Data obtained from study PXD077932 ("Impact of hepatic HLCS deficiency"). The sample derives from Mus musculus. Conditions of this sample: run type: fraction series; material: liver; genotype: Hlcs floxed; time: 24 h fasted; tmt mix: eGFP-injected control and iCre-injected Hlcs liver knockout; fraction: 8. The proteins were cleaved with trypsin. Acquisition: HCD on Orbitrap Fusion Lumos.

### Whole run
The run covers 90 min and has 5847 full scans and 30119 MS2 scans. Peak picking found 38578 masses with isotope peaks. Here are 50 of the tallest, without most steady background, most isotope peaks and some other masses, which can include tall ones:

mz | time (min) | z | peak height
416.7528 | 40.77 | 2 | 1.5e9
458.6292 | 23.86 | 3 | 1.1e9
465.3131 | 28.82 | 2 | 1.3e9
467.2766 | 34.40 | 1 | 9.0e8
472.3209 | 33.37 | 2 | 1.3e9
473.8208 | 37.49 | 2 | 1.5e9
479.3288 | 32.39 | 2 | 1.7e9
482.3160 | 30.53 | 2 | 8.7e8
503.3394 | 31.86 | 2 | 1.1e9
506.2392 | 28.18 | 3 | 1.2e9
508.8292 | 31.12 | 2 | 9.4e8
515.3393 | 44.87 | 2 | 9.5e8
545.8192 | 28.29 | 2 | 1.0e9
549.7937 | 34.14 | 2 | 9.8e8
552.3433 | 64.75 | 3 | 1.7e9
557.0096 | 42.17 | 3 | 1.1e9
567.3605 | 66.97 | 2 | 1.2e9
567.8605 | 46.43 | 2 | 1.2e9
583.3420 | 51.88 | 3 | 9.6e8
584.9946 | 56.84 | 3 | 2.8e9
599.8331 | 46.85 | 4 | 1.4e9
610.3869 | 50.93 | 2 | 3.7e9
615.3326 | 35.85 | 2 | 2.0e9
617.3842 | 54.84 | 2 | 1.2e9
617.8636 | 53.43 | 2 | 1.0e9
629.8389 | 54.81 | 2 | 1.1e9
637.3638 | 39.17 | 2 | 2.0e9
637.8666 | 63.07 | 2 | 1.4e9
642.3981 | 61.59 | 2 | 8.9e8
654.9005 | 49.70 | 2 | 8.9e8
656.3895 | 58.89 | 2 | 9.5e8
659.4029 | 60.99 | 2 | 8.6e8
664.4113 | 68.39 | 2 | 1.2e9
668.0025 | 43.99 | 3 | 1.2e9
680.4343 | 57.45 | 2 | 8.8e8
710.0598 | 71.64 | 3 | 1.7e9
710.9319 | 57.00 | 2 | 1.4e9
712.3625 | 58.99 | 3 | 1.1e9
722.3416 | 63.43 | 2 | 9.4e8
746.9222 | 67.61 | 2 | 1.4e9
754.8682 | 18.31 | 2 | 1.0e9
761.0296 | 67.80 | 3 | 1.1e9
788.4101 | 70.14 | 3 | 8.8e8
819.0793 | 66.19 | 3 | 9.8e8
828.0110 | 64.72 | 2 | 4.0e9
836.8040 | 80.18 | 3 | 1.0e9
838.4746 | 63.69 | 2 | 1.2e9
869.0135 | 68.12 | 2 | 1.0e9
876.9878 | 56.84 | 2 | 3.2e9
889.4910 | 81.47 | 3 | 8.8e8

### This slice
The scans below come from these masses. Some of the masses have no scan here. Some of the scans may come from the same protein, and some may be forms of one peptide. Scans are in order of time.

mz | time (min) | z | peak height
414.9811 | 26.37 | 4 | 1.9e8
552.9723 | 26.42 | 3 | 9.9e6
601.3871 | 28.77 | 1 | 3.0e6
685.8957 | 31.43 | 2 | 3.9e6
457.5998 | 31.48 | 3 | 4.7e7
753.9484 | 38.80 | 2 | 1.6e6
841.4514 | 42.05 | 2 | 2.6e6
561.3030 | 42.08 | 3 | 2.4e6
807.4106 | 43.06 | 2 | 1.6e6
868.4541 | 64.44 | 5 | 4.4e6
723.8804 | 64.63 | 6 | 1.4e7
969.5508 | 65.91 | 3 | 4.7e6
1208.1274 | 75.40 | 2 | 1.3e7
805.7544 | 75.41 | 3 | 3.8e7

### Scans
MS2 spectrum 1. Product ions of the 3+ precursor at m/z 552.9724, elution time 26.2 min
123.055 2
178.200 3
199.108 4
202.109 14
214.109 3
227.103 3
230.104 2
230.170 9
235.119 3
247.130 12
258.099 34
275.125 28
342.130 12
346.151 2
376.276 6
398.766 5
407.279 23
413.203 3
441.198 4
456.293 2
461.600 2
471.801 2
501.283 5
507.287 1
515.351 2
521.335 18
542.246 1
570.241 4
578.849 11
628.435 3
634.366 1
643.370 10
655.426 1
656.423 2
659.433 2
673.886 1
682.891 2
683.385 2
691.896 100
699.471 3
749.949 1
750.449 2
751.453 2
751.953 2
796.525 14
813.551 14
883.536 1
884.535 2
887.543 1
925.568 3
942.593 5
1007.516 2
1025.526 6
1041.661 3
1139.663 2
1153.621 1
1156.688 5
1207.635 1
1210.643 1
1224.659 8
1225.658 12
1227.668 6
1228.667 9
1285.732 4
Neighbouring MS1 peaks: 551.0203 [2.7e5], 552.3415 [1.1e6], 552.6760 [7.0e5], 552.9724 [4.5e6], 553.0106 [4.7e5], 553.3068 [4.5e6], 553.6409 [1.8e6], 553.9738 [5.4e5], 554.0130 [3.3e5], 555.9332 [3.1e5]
Rank 1: HHPEDVEPALRK[TMT6plex], probability 99%
Fragment ions:
ion	m/z
int(PE-CO)	199.108
int(PE)	227.103
tag ion	230.170
int(HP)	235.119
a2	247.130
b2	275.125
int(PED)	342.130
y1	376.276
y5-NH3++	398.766
y5++	407.279
int(PEDV)	441.198
y10+++	461.600
y6++	471.801
y11+++	507.287
y2-NH3	515.351
y7++	521.335
int(PEDVE)	570.241
y8++	578.849
y3-NH3	628.435
y9-H2O++	634.366
y9++	643.370
y10-H2O++	682.891
y10-NH3++	683.385
y10++	691.896
y4-NH3	699.471
y5-NH3	796.525
y5	813.551
y6-NH3	925.568
y6	942.593
y7	1041.661
y8-NH3	1139.663
y8	1156.688
y9	1285.732

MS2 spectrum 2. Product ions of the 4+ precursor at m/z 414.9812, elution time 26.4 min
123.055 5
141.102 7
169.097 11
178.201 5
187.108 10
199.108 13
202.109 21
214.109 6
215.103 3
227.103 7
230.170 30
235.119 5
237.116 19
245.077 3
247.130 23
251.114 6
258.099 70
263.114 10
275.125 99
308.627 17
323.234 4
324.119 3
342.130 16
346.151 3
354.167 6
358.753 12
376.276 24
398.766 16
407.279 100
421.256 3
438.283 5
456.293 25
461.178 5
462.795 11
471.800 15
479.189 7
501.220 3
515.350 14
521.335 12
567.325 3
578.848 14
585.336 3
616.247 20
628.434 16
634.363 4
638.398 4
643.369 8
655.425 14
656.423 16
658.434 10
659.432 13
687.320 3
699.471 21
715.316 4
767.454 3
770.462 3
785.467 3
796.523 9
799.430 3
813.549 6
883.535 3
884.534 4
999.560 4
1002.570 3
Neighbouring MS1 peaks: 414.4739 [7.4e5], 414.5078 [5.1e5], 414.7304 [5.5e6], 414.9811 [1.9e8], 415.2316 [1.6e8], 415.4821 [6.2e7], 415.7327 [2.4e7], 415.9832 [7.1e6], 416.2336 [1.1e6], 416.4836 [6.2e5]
Same neutral mass as scan 1, in a different charge state and at about the same time. Shared peaks include that scan's b2, y1, y5, y5++, y6++, y7++, y8++ and y9++.
Rank 1: HHPEDVEPALRK[TMT6plex], probability 99%
Fragment ions:
ion	m/z
int(PA-CO)	141.102
int(PA)	169.097
int(DV-CO)	187.108
int(PE-CO)	199.108
int(DV)	215.103
int(PE)	227.103
tag ion	230.170
int(HP)	235.119
int(ED)	245.077
a2	247.130
b4++	251.114
b2	275.125
b5++	308.627
y3++	323.234
int(PED-H2O)	324.119
int(PED)	342.130
b3-H2O	354.167
y4++	358.753
y1	376.276
y5-NH3++	398.766
y5++	407.279
int(PALR)	438.283
y6-H2O++	462.795
y6++	471.800
int(HPED)	479.189
b4	501.220
y2-NH3	515.350
y7++	521.335
y8++	578.848
b5	616.247
y3-NH3	628.434
y9-H2O++	634.363
y9++	643.369
a6	687.320
y4-NH3	699.471
b6	715.316
y5-NH3	796.523
y5	813.549

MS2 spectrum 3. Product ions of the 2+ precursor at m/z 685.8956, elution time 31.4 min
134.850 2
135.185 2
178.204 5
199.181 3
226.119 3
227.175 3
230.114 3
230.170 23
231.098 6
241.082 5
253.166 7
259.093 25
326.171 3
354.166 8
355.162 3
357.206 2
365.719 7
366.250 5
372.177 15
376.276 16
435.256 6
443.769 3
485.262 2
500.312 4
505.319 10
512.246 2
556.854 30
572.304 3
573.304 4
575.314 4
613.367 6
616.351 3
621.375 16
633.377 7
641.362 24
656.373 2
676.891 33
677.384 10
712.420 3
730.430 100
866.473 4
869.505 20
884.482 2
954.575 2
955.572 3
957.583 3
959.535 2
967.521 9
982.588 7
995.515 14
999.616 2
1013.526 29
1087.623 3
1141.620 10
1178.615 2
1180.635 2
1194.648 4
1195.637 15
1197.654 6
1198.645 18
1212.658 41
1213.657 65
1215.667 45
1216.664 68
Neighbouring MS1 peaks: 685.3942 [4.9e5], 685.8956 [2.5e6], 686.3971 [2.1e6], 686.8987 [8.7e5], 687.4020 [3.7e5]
Rank 1: EELLRPQEK[TMT6plex], probability 99%
Fragment ions:
ion	m/z
int(LL-CO)	199.181
int(PQ)	226.119
int(LL)	227.175
tag ion	230.170
a2	231.098
b2-H2O	241.082
b2	259.093
b3-H2O	354.166
int(PQE)	355.162
y4-NH3++	357.206
y4++	365.719
b3	372.177
y1	376.276
y5-NH3++	435.256
y5++	443.769
b4	485.262
y6++	500.312
y2	505.319
y7++	556.854
a5	613.367
y3-NH3	616.351
y8++	621.375
y3	633.377
b5	641.362
prec-H2O++	676.891
prec-NH3++	677.384
y4-H2O	712.420
y4	730.430
b7	866.473
y5-NH3	869.505
a8	967.521
y6-NH3	982.588
b8	995.515
y6	999.616

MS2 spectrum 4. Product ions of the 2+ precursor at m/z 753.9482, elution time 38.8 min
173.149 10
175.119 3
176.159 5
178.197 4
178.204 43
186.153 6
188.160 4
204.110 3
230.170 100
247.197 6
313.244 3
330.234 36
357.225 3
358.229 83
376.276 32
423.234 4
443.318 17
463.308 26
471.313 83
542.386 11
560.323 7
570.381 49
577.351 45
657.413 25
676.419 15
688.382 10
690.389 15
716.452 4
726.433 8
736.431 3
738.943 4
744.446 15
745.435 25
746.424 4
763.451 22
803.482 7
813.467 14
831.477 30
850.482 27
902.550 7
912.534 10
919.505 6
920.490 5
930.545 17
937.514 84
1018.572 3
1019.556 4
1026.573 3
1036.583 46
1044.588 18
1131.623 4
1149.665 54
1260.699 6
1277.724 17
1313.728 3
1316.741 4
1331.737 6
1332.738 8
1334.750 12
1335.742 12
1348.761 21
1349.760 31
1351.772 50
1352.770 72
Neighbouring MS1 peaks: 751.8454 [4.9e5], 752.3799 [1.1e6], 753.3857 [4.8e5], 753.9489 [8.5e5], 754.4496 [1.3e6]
Rank 1: [TMT6plex]-QLVSSSVNSK[TMT6plex], probability 99%
Fragment ions:
ion	m/z
tag ion	230.170
a1	330.234
b1	358.229
y1	376.276
a2	443.318
y2	463.308
b2	471.313
a3	542.386
y3-NH3	560.323
b3	570.381
y3	577.351
b4	657.413
y4	676.419
a5	716.452
b5-H2O	726.433
b5	744.446
prec-NH3++	745.435
y5-NH3	746.424
y5	763.451
a6	803.482
b6-H2O	813.467
b6	831.477
y6	850.482
a7	902.550
b7-H2O	912.534
y7-H2O	919.505
y7-NH3	920.490
b7	930.545
y7	937.514
y8-H2O	1018.572
y8-NH3	1019.556
b8-H2O	1026.573
y8	1036.583
b8	1044.588
b9	1131.623
y9	1149.665

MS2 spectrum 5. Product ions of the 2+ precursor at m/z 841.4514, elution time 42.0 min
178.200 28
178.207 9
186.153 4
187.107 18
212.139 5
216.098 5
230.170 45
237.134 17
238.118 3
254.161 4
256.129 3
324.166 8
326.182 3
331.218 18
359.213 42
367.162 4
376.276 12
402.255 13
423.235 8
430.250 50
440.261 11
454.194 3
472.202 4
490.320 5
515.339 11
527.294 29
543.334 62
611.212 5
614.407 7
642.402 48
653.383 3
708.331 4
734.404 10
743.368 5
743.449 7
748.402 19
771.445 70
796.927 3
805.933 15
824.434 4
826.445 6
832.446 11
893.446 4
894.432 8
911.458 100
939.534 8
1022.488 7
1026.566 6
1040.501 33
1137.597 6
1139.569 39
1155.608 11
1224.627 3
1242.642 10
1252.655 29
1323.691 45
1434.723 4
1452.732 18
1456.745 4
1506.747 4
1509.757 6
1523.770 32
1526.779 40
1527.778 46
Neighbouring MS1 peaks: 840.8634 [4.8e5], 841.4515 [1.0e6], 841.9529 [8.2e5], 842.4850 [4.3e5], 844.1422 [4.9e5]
Rank 1: [TMT6plex]-EALVEPASESPRPA, probability 99%
Fragment ions:
ion	m/z
y2	187.107
tag ion	230.170
int(PAS-H2O)	238.118
int(PR)	254.161
int(PAS)	256.129
y3-NH3	326.182
a1	331.218
b1	359.213
a2	402.255
y4-NH3	423.235
b2	430.250
y4	440.261
int(PASES)	472.202
a3	515.339
y5	527.294
b3	543.334
a4	614.407
b4	642.402
y7	743.368
a5	743.449
b12++	748.402
b5	771.445
b13++	796.927
prec-H2O++	832.446
y9-H2O	893.446
y9-NH3	894.432
y9	911.458
b7	939.534
y10-H2O	1022.488
b8	1026.566
y10	1040.501
b9-H2O	1137.597
y11	1139.569
b9	1155.608
b10-H2O	1224.627
b10	1242.642
y12	1252.655
y13	1323.691

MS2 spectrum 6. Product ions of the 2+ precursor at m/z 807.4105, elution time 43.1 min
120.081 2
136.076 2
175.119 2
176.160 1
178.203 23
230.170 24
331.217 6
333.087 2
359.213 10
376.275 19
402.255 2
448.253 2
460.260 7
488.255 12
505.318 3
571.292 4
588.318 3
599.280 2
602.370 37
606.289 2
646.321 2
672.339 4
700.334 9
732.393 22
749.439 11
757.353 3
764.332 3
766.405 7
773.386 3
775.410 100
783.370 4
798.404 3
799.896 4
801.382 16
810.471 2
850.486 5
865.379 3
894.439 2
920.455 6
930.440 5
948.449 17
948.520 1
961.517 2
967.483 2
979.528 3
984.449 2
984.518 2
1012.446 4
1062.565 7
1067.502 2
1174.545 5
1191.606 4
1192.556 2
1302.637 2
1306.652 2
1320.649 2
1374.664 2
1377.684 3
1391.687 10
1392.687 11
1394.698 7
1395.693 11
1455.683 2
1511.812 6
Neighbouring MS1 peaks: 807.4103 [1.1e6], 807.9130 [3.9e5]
Rank 1: [TMT6plex]-EEM[Oxidation]ETFPEK[TMT6plex], probability 99%
Fragment ions:
ion	m/z
F immonium	120.081
tag ion	230.170
a1	331.217
b1	359.213
y1	376.275
a2	460.260
b2	488.255
y2	505.318
b3-CH4SO	571.292
y3	602.370
b4-CH4SO	700.334
y4	749.439
b4	764.332
prec-CH4SO++	775.410
prec-H2O++	798.404
b5-CH4SO	801.382
y5	850.486
b5	865.379
b6-CH4SO	948.449
y6-H2O	961.517
y6	979.528
a6	984.449
b6	1012.446
y7-CH4SO	1062.565
b8-CH4SO	1174.545
y8-CH4SO	1191.606

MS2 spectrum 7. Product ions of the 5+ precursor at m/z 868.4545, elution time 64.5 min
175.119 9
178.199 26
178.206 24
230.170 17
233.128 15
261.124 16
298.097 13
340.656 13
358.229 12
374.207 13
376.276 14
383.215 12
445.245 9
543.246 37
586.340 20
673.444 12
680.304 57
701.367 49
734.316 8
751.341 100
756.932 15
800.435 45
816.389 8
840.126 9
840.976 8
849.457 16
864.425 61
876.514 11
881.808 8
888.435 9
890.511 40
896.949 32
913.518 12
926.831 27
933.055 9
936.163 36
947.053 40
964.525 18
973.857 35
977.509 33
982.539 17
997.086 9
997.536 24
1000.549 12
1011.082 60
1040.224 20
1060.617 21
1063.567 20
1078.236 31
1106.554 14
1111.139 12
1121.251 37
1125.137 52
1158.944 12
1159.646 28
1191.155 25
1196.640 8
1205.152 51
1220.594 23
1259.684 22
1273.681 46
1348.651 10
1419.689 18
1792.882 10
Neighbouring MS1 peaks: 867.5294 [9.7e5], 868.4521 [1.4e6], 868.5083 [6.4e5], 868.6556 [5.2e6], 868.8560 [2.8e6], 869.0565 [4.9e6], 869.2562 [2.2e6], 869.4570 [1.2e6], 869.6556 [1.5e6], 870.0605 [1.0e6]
Rank 1: [TMT6plex]-QIDDVLSVASVRPAVLQVEC[Carbamidomethyl]HPYLAQNELIAHC[Carbamidomethyl]HAR, probability 99%
Fragment ions:
ion	m/z
y1	175.119
tag ion	230.170
int(PY-CO)	233.128
int(PY)	261.124
int(C[Carbamidomethyl]H)	298.097
y5++	340.656
b1	358.229
int(PYL)	374.207
y3	383.215
int(PYLA)	445.245
y4	543.246
b3	586.340
y5	680.304
b4	701.367
y6-NH3	734.316
y6	751.341
b12++	756.932
b5	800.435
b14++	840.976
b21+++	849.457
y7	864.425
b22+++	881.808
y15-NH3++	888.435
b15++	890.511
y15++	896.949
b6	913.518
b23+++	936.163
b16++	947.053
b24+++	973.857
y8	977.509
b7-H2O	982.539
b25+++	997.536
b7	1000.549
b17++	1011.082
b26+++	1040.224
b18++	1060.617
b27+++	1078.236
y9	1106.554
b28+++	1121.251
b19++	1125.137
b29+++	1158.944
b30+++	1196.640
b20++	1205.152
y10	1220.594
b21++	1273.681
y11	1348.651
y12	1419.689
y15	1792.882

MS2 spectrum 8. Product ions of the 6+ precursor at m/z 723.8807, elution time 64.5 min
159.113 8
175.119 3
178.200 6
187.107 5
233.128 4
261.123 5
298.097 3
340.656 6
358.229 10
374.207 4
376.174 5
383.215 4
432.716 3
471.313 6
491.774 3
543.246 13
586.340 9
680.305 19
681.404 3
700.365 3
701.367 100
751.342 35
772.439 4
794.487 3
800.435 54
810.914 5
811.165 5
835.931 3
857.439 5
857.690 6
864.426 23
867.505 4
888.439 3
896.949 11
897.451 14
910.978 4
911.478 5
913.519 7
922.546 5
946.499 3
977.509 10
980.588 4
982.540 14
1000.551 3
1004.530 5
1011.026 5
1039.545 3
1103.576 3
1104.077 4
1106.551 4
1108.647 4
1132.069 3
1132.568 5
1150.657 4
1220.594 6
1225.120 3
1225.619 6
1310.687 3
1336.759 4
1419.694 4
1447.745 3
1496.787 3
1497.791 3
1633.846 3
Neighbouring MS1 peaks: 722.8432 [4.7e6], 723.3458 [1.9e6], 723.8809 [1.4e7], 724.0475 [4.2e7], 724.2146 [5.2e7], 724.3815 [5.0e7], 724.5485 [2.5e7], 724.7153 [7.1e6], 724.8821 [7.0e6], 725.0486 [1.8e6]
The same neutral mass as scan 7, in a different charge state and at about the same time. Shared peaks include scan 7's y5++, y6, y7, y8, y9, y10, y12 and y15++.
Rank 1: [TMT6plex]-QIDDVLSVASVRPAVLQVEC[Carbamidomethyl]HPYLAQNELIAHC[Carbamidomethyl]HAR, probability 99%
Fragment ions:
ion	m/z
int(SV-CO)	159.113
y1	175.119
int(SV)	187.107
int(PY-CO)	233.128
int(PY)	261.123
int(C[Carbamidomethyl]H)	298.097
y5++	340.656
b1	358.229
int(PYL)	374.207
y6++	376.174
y3	383.215
y7++	432.716
b2	471.313
y4	543.246
b3	586.340
y5	680.305
b4	701.367
y6	751.342
a5	772.439
b5	800.435
y7	864.426
y15-NH3++	888.439
y15++	896.949
y15++ iso1	897.451
b6	913.519
y8	977.509
b7-H2O	982.540
b7	1000.551
y9	1106.551
y10	1220.594
y12	1419.694

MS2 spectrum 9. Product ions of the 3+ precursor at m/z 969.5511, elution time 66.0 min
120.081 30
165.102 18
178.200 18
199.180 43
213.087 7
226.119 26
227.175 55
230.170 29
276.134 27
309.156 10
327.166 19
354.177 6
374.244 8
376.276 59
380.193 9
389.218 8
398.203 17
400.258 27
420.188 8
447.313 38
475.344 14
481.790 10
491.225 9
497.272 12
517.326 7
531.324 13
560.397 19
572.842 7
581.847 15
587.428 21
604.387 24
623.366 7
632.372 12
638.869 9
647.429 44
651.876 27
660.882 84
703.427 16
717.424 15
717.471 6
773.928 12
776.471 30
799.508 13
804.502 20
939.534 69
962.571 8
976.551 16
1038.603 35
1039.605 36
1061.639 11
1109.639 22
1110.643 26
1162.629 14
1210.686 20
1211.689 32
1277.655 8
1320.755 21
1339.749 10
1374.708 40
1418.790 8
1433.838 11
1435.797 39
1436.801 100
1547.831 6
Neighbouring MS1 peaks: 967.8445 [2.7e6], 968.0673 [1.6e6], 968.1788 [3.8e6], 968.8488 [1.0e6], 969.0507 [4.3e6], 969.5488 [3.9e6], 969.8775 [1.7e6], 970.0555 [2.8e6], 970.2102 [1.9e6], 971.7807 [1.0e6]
Rank 1: [TMT6plex]-K[TMT6plex]PDYVTTGIVPDWGDSIEVK[TMT6plex], probability 90%
Fragment ions:
ion	m/z
tag ion	230.170
y1	376.276
b3++	400.258
y2	475.344
b4++	481.790
b5++	531.324
b6-H2O++	572.842
b6++	581.847
b1	587.428
y3	604.387
b7-H2O++	623.366
b7++	632.372
b8-H2O++	651.876
b8++	660.882
b9++	717.424
y4	717.471
b3	799.508
y5	804.502
b4	962.571
y7	976.551
b5	1061.639
y8	1162.629
y9	1277.655
b8	1320.755
y10	1374.708
b9	1433.838

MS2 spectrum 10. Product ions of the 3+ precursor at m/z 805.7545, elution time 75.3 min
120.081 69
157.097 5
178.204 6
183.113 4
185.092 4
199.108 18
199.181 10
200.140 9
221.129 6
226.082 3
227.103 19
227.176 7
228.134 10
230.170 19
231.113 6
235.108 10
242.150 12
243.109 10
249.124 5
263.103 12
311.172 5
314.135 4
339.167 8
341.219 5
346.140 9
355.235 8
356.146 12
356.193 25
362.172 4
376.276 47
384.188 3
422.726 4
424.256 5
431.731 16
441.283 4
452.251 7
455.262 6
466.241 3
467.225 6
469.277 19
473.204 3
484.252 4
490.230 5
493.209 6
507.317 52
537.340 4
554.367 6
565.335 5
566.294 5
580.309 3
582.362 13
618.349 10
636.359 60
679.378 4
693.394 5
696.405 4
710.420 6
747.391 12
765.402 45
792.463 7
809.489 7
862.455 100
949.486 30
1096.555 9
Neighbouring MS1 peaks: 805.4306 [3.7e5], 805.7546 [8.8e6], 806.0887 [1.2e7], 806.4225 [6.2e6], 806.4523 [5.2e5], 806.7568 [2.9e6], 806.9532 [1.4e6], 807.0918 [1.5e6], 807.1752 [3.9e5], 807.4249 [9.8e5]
Rank 1: ILQNIQVFDFTFSPEEMK[TMT6plex], probability 99%
Fragment ions:
ion	m/z
F immonium	120.081
int(SP-CO)	157.097
int(SP)	185.092
int(PE-CO)	199.108
a2	199.181
int(NI-CO)	200.140
int(FT-CO)	221.129
int(PE)	227.103
b2	227.176
int(NI)	228.134
tag ion	230.170
int(FT-H2O)	231.113
int(FS)	235.108
int(LQ)	242.150
int(QN)	243.109
int(FT)	249.124
int(FD)	263.103
int(SPE)	314.135
int(IQV)	341.219
b3	355.235
int(PEE)	356.146
int(LQN)	356.193
int(VFD)	362.172
y1	376.276
y5-H2O++	422.726
y5++	431.731
a4	441.283
b4-NH3	452.251
int(NIQV)	455.262
y6-H2O++	466.241
b4	469.277
int(QNIQ)	484.252
int(QVFD)	490.230
y2	507.317
a5	554.367
b5-NH3	565.335
b5	582.362
y3-H2O	618.349
y3	636.359
b6-NH3	693.394
b6	710.420
y4-H2O	747.391
y4	765.402
b7-NH3	792.463
b7	809.489
y5	862.455
y6	949.486
y7	1096.555

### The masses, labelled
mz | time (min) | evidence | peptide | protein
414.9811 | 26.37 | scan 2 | HHPEDVEPALRK[TMT6plex] | Akr1a1
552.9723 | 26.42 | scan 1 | HHPEDVEPALRK[TMT6plex] | Akr1a1
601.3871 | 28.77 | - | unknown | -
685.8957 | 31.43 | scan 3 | EELLRPQEK[TMT6plex] | Nherf1
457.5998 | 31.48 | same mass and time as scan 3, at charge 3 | EELLRPQEK[TMT6plex] | Nherf1
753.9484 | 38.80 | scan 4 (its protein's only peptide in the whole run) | [TMT6plex]-QLVSSSVNSK[TMT6plex] | Cdc42ep4 (rests on one peptide)
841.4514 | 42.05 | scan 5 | [TMT6plex]-EALVEPASESPRPA | Nherf1
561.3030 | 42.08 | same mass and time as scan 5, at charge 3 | [TMT6plex]-EALVEPASESPRPA | Nherf1
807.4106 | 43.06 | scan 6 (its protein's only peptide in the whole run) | [TMT6plex]-EEM[Oxidation]ETFPEK[TMT6plex] | Psmg4 (rests on one peptide)
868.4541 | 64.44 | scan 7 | [TMT6plex]-QIDDVLSVASVRPAVLQVEC[Carbamidomethyl]HPYLAQNELIAHC[Carbamidomethyl]HAR | Akr1a1
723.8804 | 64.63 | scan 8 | [TMT6plex]-QIDDVLSVASVRPAVLQVEC[Carbamidomethyl]HPYLAQNELIAHC[Carbamidomethyl]HAR | Akr1a1
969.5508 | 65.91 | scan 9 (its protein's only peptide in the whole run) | [TMT6plex]-K[TMT6plex]PDYVTTGIVPDWGDSIEVK[TMT6plex] | Metap1d (rests on one peptide)
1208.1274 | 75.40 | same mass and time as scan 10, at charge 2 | ILQNIQVFDFTFSPEEMK[TMT6plex] | Akr1a1
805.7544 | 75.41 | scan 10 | ILQNIQVFDFTFSPEEMK[TMT6plex] | Akr1a1

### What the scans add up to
- Scans 1, 2, 7, 8 and 10: 3 peptides of Aldo-keto reductase family 1 member A1 (Akr1a1, Q9JII6). These scans cover residues 86-97, 168-203 and 270-287 of its 325 residues.
- Scans 3 and 5: 2 peptides of Na(+)/H(+) exchange regulatory cofactor NHE-RF1 (Nherf1, P70441). These scans cover residues 108-116 and 266-279 of its 355 residues.